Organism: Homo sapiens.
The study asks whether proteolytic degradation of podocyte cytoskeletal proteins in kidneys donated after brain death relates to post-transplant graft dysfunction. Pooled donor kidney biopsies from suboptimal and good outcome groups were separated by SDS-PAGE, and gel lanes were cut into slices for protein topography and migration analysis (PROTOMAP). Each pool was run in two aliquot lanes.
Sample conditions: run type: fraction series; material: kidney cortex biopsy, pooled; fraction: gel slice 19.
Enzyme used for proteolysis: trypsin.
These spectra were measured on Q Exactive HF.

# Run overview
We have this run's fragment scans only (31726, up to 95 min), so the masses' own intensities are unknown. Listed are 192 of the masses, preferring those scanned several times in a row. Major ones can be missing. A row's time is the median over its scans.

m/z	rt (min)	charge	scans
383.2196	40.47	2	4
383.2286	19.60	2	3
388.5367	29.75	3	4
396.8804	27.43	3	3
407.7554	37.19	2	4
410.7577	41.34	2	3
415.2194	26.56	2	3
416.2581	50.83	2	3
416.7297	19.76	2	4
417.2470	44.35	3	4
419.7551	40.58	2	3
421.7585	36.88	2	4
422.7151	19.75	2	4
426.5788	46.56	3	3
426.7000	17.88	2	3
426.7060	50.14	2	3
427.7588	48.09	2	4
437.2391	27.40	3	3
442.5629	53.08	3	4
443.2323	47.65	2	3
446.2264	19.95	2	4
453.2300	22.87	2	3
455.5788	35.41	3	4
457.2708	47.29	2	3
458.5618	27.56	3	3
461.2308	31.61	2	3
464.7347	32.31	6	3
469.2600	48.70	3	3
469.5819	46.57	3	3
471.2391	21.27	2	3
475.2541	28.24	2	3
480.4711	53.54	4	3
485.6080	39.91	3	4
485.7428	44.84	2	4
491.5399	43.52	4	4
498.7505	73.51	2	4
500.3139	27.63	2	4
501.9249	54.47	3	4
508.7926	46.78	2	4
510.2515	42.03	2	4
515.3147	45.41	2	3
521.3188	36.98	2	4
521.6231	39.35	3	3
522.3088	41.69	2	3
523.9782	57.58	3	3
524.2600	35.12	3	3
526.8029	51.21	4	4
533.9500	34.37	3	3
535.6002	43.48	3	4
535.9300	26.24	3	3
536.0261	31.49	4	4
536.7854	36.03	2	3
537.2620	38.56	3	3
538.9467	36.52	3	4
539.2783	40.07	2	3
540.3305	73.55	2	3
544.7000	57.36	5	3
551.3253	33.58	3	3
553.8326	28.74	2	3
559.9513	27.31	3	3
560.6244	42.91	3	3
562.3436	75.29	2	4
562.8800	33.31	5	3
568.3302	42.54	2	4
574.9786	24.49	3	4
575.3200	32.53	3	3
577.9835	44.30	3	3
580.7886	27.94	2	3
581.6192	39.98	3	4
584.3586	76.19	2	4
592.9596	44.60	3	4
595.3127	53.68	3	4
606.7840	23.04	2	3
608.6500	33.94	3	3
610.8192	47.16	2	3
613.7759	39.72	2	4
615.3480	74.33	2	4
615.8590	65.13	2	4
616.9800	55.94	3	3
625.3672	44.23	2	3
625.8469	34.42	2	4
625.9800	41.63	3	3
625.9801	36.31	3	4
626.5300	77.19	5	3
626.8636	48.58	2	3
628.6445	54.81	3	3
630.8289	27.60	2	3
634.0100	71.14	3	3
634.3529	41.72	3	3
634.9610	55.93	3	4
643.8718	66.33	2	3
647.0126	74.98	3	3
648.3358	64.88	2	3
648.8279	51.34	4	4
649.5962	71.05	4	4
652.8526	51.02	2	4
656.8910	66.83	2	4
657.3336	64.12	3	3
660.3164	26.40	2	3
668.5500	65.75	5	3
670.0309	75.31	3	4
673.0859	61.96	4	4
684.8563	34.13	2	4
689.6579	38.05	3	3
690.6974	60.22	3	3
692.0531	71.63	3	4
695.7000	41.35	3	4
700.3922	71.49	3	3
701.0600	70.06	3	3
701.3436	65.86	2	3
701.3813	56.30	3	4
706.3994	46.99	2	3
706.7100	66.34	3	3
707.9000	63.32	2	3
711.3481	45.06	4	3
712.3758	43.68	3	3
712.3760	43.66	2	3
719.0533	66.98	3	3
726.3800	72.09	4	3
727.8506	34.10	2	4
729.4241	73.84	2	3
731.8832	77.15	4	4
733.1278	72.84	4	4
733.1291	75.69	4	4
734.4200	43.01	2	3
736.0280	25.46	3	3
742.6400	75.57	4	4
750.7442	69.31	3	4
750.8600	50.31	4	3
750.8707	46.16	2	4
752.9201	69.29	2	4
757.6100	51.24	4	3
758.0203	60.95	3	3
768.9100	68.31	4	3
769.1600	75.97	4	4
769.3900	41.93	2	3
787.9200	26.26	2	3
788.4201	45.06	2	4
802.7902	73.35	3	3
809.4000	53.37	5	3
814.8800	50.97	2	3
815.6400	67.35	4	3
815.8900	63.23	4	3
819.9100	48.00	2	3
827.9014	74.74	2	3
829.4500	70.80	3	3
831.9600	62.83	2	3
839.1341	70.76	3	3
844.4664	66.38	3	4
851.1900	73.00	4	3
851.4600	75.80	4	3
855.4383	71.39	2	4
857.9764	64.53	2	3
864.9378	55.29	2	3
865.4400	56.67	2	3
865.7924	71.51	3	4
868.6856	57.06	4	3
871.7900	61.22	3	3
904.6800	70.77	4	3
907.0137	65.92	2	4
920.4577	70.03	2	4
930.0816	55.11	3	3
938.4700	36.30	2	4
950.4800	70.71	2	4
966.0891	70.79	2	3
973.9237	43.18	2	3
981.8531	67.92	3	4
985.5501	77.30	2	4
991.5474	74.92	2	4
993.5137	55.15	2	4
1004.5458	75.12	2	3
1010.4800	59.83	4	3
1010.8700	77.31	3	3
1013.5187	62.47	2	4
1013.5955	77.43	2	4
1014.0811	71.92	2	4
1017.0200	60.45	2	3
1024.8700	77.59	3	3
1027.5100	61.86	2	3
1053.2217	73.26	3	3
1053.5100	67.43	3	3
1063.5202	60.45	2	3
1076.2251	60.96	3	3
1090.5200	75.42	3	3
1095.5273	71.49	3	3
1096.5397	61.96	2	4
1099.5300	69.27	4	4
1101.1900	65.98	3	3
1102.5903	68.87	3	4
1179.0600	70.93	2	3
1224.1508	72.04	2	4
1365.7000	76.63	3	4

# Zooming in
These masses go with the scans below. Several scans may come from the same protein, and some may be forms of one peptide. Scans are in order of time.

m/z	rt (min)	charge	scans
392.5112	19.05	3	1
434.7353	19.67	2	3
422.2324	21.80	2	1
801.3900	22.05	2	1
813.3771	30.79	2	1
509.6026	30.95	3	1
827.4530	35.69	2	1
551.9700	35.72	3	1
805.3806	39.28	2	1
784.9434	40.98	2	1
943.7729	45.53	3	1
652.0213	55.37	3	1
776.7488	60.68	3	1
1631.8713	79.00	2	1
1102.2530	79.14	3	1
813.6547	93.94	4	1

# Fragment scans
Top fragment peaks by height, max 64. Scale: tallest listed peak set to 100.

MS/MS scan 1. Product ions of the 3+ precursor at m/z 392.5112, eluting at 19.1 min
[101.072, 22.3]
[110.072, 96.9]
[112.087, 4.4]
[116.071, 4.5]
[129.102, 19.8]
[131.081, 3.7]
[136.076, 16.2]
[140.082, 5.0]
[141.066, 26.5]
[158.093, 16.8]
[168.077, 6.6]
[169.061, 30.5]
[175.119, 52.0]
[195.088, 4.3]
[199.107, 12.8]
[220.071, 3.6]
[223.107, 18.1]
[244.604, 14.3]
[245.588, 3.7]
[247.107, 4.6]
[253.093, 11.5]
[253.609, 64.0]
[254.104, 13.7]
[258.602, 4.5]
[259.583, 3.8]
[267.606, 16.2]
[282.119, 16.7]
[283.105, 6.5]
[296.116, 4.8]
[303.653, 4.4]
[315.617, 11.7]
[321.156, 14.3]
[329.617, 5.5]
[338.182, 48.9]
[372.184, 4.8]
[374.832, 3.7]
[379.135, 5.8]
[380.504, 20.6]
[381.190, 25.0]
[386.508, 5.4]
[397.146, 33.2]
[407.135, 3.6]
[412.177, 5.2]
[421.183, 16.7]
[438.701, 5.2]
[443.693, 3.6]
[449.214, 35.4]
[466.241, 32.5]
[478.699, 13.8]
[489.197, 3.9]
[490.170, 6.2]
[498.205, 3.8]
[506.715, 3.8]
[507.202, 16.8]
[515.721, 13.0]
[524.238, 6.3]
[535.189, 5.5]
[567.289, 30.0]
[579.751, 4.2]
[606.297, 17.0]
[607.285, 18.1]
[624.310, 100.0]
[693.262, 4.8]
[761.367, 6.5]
Identified fragments: 624.31 y_5+, 110.07 immonium H, 175.12 y_1+, 338.18 y_2+, 449.21 y_3-NH3+, 397.15 b_4-H2O+, 466.24 y_3+, 169.06 b_2-NH3+, 567.29 y_4+, 381.19 y_6++, 101.07 a_1+, 607.29 y_5-NH3+, 606.30 y_5-H2O+, 158.09 a_2+, 282.12 b_3-H2O+, 267.61 b_5-H2O++, 136.08 immonium Y, 321.16 y_2-NH3+, 515.72 y_9-NH3++, 253.09 int DH, 168.08 b_2-H2O+, 761.37 y_6+, 283.11 b_3-NH3+, 524.24 y_9++, 535.19 b_5-NH3+, 386.51 p-H2O+++, 438.70 y_7++, 372.18 y_6-H2O++, 296.12 b_6-H2O++, 693.26 b_7-NH3+, 112.09 immonium R-NH3, 303.65 y_5-H2O++, 195.09 int HG
Suggested sequence: QGNDHGTQYR
Match confidence: 99%
From: Mitochondrial peptide methionine sulfoxide reductase (MSRA, Q9UJ68)

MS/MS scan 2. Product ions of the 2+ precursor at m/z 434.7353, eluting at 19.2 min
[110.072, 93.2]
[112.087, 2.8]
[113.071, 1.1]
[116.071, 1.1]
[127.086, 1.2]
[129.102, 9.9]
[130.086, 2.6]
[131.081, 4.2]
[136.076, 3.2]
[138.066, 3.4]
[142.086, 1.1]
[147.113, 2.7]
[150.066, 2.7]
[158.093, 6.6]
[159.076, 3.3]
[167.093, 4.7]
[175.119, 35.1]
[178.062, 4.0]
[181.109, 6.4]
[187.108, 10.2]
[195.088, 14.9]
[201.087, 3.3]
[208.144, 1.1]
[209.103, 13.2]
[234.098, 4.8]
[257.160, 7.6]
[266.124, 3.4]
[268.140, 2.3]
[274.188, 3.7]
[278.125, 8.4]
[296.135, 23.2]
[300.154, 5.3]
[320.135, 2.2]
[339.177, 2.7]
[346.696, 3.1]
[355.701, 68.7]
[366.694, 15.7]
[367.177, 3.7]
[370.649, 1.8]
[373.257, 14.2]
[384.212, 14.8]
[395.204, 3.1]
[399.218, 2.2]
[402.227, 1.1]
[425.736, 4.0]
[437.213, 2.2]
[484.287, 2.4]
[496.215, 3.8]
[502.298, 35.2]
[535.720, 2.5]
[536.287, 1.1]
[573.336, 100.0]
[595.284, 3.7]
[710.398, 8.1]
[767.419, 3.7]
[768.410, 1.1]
Identified fragments: 573.34 y_5+, 110.07 immonium H, 355.70 y_6++, 502.30 y_4+, 175.12 y_1+, 296.14 b_3+, 195.09 int GH, 384.21 y_7++, 373.26 y_3+, 209.10 int HA, 278.13 b_3-H2O+, 710.40 y_6+, 257.16 y_2-NH3+, 158.09 y_1-NH3+, 181.11 int HA-CO, 300.15 int AEV, 167.09 int GH-CO, 131.08 a_2+, 496.22 b_5+, 274.19 y_2+, 767.42 y_7+, 367.18 b_4+, 595.28 b_6+, 266.12 int GHA, 201.09 int AE, 159.08 b_2+, 346.70 y_6-H2O++, 112.09 immonium R-NH3, 339.18 a_4+, 484.29 y_4-H2O+, 268.14 a_3+, 437.21 int HAEV
Suggested sequence: TGHAEVVR
Match confidence: 99%
From: Mitochondrial peptide methionine sulfoxide reductase (MSRA, Q9UJ68)

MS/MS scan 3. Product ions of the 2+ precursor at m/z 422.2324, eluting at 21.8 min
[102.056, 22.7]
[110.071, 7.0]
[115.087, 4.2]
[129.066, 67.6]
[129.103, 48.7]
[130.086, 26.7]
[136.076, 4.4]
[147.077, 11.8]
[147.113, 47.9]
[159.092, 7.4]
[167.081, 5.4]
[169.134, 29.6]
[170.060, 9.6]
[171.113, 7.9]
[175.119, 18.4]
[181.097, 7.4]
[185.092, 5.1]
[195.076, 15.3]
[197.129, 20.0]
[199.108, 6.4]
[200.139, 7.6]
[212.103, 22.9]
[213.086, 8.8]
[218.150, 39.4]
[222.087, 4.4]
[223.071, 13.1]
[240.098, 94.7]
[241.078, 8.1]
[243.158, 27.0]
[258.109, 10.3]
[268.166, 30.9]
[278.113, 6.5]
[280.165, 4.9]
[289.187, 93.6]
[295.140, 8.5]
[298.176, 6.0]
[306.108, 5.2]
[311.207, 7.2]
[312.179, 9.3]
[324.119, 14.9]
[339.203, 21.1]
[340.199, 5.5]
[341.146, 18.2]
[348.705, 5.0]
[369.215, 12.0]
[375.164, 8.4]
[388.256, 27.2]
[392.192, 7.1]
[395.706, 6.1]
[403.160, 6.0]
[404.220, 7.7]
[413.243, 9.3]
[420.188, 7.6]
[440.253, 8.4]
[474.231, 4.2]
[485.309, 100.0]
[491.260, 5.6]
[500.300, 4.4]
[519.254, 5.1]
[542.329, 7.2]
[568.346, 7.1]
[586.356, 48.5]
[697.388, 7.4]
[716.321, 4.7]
Identified fragments: 485.31 y_5+, 240.10 b_2-H2O+, 289.19 y_3+, 129.10 y_1-H2O+, 586.36 y_6+, 147.11 y_1+, 218.15 y_2+, 268.17 int PVA, 169.13 int PV-CO, 388.26 y_4+, 243.16 y_5++, 130.09 y_1-NH3+, 102.06 a_1+, 339.20 int PVAA, 197.13 int PV, 341.15 b_3-H2O+, 369.22 int TPVA, 258.11 b_2+, 171.11 int VA, 200.14 y_2-H2O+, 181.10 int TP-H2O, 697.39 y_7-NH3+, 568.35 y_6-H2O+, 199.11 int TP, 298.18 int TPV, 348.71 y_7-H2O++, 280.17 int TPV-H2O
Suggested sequence: EQTPVAAK
Match confidence: 99%
From: Mitochondrial peptide methionine sulfoxide reductase (MSRA, Q9UJ68)

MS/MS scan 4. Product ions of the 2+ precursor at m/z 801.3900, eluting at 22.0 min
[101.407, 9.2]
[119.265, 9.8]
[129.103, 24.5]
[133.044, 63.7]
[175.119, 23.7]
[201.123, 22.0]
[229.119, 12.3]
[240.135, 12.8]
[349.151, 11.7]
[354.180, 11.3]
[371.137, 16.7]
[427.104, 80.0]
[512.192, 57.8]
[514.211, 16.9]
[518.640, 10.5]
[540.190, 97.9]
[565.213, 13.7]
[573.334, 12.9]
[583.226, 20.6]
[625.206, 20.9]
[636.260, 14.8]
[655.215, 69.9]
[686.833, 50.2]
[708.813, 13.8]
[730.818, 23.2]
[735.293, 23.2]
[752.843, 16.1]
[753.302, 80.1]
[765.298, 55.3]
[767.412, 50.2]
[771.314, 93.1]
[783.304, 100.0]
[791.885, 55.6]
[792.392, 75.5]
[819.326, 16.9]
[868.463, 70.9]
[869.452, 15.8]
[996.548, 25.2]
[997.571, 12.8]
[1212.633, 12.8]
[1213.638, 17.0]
Identified fragments: 792.39 p-H2O++ isotope, 868.46 y_8+, 133.04 immonium C(cam), 791.89 p-H2O++, 686.83 y_12++, 767.41 y_7+, 996.55 y_9+, 175.12 y_1+, 201.12 a_2+, 1213.64 y_11+ isotope, 371.14 b_3-H2O+, 573.33 y_5+, 1212.63 y_11+, 229.12 b_2+
Suggested sequence: EVC(cam)SEKTGHAEVVR selected as M+1
Match confidence: 99%
From: Mitochondrial peptide methionine sulfoxide reductase (MSRA, Q9UJ68)

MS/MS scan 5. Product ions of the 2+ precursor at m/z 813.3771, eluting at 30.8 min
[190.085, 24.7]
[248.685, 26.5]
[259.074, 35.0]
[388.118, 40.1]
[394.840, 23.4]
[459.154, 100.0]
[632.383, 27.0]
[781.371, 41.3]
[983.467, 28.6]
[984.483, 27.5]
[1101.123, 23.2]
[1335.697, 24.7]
Identified fragments: 459.15 b_4+, 388.12 b_3+, 259.07 b_2+, 983.47 y_8+
Suggested sequence: (pyro)-QM(ox)EAALSSKENYQK
Match confidence: 90%
From: Mitochondrial peptide methionine sulfoxide reductase (MSRA, Q9UJ68)

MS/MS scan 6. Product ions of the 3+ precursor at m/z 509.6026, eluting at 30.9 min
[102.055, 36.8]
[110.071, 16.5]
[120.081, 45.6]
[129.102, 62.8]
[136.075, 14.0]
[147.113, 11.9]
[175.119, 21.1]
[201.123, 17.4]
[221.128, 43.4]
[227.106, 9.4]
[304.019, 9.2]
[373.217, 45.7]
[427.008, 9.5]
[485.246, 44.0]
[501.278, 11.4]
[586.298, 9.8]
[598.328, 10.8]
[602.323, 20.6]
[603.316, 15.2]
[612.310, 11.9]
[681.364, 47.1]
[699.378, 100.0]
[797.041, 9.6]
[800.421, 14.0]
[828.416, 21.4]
Identified fragments: 699.38 b_7+, 681.36 b_7-H2O+, 373.22 y_3+, 485.25 b_5+, 102.06 immonium E, 828.42 b_8+, 175.12 y_1+, 602.32 y_5+, 800.42 a_8+, 501.28 y_4+, 598.33 b_6+
Suggested sequence: GRGVDLTEPTQPTR
Match confidence: 99%
From: Ras-related protein Rab-5A (RAB5A, P20339)

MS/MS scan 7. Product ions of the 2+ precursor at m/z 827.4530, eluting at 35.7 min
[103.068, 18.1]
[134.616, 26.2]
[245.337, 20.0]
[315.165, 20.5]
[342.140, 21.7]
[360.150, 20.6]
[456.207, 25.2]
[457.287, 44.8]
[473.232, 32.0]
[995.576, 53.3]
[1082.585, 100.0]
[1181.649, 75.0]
Identified fragments: 1082.59 y_10+, 1181.65 y_11+, 995.58 y_9+, 457.29 y_4+, 473.23 b_5+, 456.21 b_5-NH3+, 342.14 b_4-H2O+, 360.15 b_4+, 315.17 int SNI
Suggested sequence: SASNIVSPQEALPGRK
Match confidence: 90%
From: Mitochondrial peptide methionine sulfoxide reductase (MSRA, Q9UJ68)

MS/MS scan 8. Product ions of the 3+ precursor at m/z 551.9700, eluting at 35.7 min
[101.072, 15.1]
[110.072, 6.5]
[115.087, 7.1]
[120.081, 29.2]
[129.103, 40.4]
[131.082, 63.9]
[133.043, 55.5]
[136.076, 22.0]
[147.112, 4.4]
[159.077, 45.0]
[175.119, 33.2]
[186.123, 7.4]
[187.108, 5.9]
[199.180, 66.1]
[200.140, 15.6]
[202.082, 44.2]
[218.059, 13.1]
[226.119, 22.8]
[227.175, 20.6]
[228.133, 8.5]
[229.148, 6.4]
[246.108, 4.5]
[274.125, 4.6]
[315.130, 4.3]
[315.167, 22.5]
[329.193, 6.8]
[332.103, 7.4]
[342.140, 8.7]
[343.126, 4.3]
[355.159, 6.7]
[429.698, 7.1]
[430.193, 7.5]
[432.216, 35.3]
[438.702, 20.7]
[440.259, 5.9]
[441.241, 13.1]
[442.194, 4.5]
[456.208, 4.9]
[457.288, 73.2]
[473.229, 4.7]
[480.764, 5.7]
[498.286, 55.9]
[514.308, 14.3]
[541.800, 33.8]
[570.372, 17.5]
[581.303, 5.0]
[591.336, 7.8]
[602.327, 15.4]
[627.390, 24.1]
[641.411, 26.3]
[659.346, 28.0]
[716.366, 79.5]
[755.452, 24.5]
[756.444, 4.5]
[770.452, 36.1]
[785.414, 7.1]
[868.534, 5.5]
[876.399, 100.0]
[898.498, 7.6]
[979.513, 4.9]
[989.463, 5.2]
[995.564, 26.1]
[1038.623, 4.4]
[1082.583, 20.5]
Identified fragments: 457.29 y_4+, 131.08 a_2+, 498.29 y_9++, 159.08 b_2+, 129.10 y_1-H2O+, 770.45 y_7+, 541.80 y_10++, 641.41 y_6+, 995.56 y_9+, 315.17 int SNI, 570.37 y_5+, 101.07 immonium Q, 441.24 y_8-NH3++, 342.14 b_4-H2O+, 591.34 y_11++, 355.16 int PQE, 229.15 y_4++, 440.26 y_4-NH3+, 456.21 b_5-NH3+, 246.11 b_3+, 442.19 int SPQE, 147.11 y_1+, 343.13 b_4-NH3+
Suggested sequence: SASNIVSPQEALPGRK
Match confidence: 99%
From: Mitochondrial peptide methionine sulfoxide reductase (MSRA, Q9UJ68)

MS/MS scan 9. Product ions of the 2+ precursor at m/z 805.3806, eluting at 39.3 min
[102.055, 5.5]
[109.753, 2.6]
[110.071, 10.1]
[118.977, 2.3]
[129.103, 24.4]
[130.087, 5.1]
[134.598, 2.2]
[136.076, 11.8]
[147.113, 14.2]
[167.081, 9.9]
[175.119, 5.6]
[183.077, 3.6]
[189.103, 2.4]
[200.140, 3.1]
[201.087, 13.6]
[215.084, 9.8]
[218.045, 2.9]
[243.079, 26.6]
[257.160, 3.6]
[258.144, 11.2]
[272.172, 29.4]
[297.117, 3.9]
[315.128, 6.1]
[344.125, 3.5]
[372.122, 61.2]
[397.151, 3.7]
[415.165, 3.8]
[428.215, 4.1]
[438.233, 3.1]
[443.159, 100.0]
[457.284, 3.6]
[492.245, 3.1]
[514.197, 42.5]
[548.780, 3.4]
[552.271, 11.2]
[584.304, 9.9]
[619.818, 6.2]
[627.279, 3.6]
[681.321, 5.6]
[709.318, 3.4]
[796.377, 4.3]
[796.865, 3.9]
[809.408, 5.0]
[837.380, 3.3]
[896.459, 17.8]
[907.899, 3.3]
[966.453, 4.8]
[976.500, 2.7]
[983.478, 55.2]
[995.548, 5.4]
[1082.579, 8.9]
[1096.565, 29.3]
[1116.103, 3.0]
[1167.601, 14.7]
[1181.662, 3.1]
Compared with scan 5, the neutral mass is about 15.99 Da lighter. The peaks in common include that scan's y_8+. Shifted by that mass: scan 5's b_2+ to 243.08, b_3+ to 372.12, b_4+ to 443.16.
Identified fragments: 443.16 b_4+, 372.12 b_3+, 983.48 y_8+, 514.20 b_5+, 1096.57 y_9+, 243.08 b_2+, 129.10 y_1-H2O+, 1167.60 y_10+, 147.11 y_1+, 201.09 int EA, 136.08 immonium Y, 552.27 y_4+, 258.14 y_2-NH3+, 584.30 y_10++, 215.08 a_2+, 619.82 y_11++, 681.32 y_5+, 102.06 immonium E, 130.09 y_1-NH3+, 809.41 y_6+, 966.45 y_8-NH3+, 796.38 p-H2O++, 796.87 p-NH3++, 415.17 a_4+, 257.16 y_2-H2O+, 183.08 int EA-H2O, 627.28 b_6+, 344.13 a_3+, 548.78 y_9++, 438.23 y_3+, 492.25 y_8++
Suggested sequence: (pyro)-QMEAALSSKENYQK
Match confidence: 99%
From: Mitochondrial peptide methionine sulfoxide reductase (MSRA, Q9UJ68)

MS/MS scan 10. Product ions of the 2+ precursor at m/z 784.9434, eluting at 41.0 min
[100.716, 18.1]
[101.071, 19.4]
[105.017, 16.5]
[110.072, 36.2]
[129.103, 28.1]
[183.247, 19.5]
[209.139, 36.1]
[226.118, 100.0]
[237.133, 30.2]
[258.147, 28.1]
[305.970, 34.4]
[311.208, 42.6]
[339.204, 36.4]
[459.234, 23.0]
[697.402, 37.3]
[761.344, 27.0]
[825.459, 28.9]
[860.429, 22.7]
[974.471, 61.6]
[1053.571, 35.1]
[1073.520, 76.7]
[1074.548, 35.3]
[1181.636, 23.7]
Identified fragments: 697.40 b_6+, 1053.57 b_9+, 825.46 b_7+, 258.15 y_2-NH3+, 129.10 y_1-H2O+, 1181.64 b_10+, 101.07 immonium Q
Suggested sequence: ARQLLDQVEQIQK
Match confidence: 90%
From: Transmembrane emp24 domain-containing protein 4 (TMED4, Q7Z7H5)

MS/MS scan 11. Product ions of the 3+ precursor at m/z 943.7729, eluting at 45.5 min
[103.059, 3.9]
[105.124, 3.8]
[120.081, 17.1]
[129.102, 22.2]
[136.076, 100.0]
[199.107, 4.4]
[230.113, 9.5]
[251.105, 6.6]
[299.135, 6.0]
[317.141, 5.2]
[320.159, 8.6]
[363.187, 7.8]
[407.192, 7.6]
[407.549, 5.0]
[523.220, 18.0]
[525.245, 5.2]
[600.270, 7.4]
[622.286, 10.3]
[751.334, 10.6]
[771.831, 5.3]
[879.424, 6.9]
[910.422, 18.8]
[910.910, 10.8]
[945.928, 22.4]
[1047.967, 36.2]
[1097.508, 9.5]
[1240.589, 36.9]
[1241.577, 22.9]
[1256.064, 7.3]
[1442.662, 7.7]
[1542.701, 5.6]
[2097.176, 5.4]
Identified fragments: 136.08 immonium Y, 1240.59 y_10+, 1047.97 y_19++, 945.93 y_17++, 129.10 a_2+, 910.42 y_16++, 523.22 y_4+, 120.08 immonium F, 751.33 y_6+, 622.29 y_5+, 1097.51 y_20++, 230.11 int TQ, 320.16 b_3+, 363.19 y_3+, 407.19 b_4+, 879.42 y_7+, 299.14 int SNP, 1542.70 y_13+, 199.11 int PT
Suggested sequence: GVYSTQVGFAGGYTSNPTYKEVC(cam)SEK
Match confidence: 99%
From: Mitochondrial peptide methionine sulfoxide reductase (MSRA, Q9UJ68)

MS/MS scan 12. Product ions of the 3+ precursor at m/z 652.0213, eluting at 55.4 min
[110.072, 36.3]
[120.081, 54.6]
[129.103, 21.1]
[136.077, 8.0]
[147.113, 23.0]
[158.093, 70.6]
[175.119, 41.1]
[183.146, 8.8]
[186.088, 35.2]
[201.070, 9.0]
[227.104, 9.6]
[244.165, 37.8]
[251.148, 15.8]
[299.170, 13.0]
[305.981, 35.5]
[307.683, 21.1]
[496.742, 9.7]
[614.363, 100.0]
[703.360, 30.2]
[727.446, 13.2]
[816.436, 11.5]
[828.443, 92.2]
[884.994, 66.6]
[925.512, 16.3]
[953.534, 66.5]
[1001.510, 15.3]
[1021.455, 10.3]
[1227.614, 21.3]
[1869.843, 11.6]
Identified fragments: 614.36 y_5+, 828.44 y_14++, 158.09 a_2+, 884.99 y_15++, 953.53 y_8+, 120.08 immonium F, 175.12 y_1+, 186.09 b_2+, 1227.61 b_11+, 307.68 y_5++, 1001.51 b_9+, 727.45 y_6+, 299.17 b_3+, 227.10 int PE
Suggested sequence: NALNGIRFDPEIPQTLR
Match confidence: 90%
From: RNA-binding protein with multiple splicing (RBPMS, Q93062)

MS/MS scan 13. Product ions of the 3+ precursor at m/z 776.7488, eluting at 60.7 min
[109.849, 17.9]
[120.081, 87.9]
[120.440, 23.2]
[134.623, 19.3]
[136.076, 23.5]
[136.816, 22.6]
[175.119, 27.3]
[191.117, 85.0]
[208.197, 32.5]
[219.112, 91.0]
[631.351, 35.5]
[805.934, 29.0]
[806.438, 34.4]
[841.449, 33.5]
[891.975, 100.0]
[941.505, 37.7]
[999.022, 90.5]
Identified fragments: 891.98 y_17++, 219.11 b_2+, 999.02 y_19++, 120.08 immonium F, 191.12 a_2+, 941.51 y_18++, 631.35 y_6+, 806.44 y_15++ isotope, 841.45 y_16++, 805.93 y_15++, 175.12 y_1+
Suggested sequence: AFIDVTAAAENIRLPN(deam)AGTQVR
Match confidence: 80%
Not ruled out: AFIDVTAAAEN(deam)IRLPNAGTQVR, probability 10%
The peaks do not settle the modification site.
From: Integrin alpha-6 (ITGA6, P23229)

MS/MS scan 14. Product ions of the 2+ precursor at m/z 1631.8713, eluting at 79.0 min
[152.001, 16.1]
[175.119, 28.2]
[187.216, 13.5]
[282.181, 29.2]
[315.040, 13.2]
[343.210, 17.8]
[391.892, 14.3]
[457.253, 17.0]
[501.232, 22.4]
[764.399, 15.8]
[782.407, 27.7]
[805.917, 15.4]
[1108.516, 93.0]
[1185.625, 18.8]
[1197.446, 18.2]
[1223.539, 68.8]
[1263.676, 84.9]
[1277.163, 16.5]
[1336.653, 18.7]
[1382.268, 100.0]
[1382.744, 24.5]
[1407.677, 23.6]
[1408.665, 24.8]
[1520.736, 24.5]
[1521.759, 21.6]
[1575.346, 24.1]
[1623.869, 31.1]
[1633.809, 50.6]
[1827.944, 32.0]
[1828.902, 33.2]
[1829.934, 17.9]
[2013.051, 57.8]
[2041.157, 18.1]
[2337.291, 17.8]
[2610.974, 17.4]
Identified fragments: 1108.52 y_10+, 1223.54 y_11+, 1633.81 y_15+, 1827.94 y_17+, 282.18 int APL, 175.12 y_1+, 782.41 b_9+, 1520.74 y_14+, 1407.68 y_13+, 501.23 b_6+, 1336.65 y_12+, 343.21 y_3+, 457.25 y_4+, 764.40 b_9-H2O+
Suggested sequence: DLGGSAPLAIGLSVALGHLLAIDYTGC(cam)GINPAR
Match confidence: 90%
From: Aquaporin-1 (AQP1, P29972)

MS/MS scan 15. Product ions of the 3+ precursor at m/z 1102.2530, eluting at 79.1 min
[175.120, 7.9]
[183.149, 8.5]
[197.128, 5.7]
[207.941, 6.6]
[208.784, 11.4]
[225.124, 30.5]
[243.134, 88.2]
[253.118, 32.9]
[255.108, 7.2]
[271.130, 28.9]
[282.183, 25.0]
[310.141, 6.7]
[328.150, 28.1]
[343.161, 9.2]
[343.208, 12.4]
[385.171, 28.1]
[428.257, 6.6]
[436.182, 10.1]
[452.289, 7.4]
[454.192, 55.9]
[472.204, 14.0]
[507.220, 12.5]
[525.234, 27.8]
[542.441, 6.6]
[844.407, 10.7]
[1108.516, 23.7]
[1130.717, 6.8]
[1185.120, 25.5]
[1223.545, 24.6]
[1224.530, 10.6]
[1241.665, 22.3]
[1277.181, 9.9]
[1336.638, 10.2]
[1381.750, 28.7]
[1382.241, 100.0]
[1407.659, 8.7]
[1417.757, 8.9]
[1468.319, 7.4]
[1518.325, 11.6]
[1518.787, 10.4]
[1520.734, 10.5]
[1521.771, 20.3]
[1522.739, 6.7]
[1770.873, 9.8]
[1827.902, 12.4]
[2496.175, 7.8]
Identified fragments: 243.13 a_2+, 454.19 b_5-H2O+, 253.12 b_2-H2O+, 271.13 b_2+, 1381.75 y_27++, 385.17 b_4+, 328.15 b_3+, 525.23 b_6-H2O+, 282.18 int APL, 1223.55 y_11+, 1108.52 y_10+, 1521.77 b_31-NH3++, 472.20 b_5+, 343.21 y_3+, 1827.90 y_17+, 844.41 y_8+, 1520.73 y_14+, 1336.64 y_12+, 1770.87 y_16+, 1407.66 y_13+, 175.12 y_1+, 452.29 int PLAIG, 310.14 b_3-H2O+
Suggested sequence: (ac)-DLGGSAPLAIGLSVALGHLLAIDYTGC(cam)GINPAR
Match confidence: 40%
From: Aquaporin-1 (AQP1, P29972), if the peptide is right

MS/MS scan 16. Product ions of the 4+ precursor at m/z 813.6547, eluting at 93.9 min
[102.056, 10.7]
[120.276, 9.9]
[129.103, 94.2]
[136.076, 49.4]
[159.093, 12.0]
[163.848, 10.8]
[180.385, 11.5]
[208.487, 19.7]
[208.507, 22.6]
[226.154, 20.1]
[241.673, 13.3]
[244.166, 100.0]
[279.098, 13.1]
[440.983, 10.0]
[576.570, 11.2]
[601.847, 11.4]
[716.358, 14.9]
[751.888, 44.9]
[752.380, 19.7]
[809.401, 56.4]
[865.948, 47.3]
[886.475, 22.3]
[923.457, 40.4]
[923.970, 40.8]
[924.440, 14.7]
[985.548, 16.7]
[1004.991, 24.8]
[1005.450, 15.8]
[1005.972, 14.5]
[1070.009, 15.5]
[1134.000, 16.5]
Identified fragments: 244.17 y_2+, 129.10 y_1-H2O+, 809.40 y_14++, 136.08 immonium Y, 865.95 y_15++, 751.89 y_13++, 923.46 y_16++, 1004.99 y_17++, 886.48 b_8+, 226.15 y_2-H2O+, 985.55 b_9+, 716.36 y_12++, 279.10 int YD, 159.09 immonium W, 102.06 immonium E
Suggested sequence: VKVWTSGQVEEYDLDADDINSRVEMKPK
Match confidence: 90%
From: Aquaporin-1 (AQP1, P29972)

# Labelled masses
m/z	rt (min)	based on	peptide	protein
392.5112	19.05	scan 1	QGNDHGTQYR	MSRA
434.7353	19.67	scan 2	TGHAEVVR	MSRA
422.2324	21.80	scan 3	EQTPVAAK	MSRA
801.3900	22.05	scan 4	EVC(cam)SEKTGHAEVVR selected as M+1	MSRA
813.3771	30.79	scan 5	(pyro)-QM(ox)EAALSSKENYQK	MSRA
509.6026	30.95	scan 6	GRGVDLTEPTQPTR	RAB5A
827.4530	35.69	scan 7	SASNIVSPQEALPGRK	MSRA
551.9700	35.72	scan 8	SASNIVSPQEALPGRK	MSRA
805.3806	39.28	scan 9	(pyro)-QMEAALSSKENYQK	MSRA
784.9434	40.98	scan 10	ARQLLDQVEQIQK	TMED4
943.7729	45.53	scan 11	GVYSTQVGFAGGYTSNPTYKEVC(cam)SEK	MSRA
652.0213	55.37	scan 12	NALNGIRFDPEIPQTLR	RBPMS
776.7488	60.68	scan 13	AFIDVTAAAENIRLPN(deam)AGTQVR (site uncertain)	ITGA6
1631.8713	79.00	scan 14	DLGGSAPLAIGLSVALGHLLAIDYTGC(cam)GINPAR	AQP1
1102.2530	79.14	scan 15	(ac)-DLGGSAPLAIGLSVALGHLLAIDYTGC(cam)GINPAR (only a guess)	AQP1, if the peptide is right
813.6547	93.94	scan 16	VKVWTSGQVEEYDLDADDINSRVEMKPK	AQP1

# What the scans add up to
- Scans 1, 2, 3, 4, 5, 7, 8, 9 and 11: 7 peptides of Mitochondrial peptide methionine sulfoxide reductase (MSRA, Q9UJ68). These scans cover residues 26-49, 87-120, 149-158 and 168-181 of its 235 residues.
- Scans 14 and 16: 2 peptides of Aquaporin-1 (AQP1, P29972). These scans cover residues 163-195 and 242-269 of its 269 residues. Scan 15 may belong here too.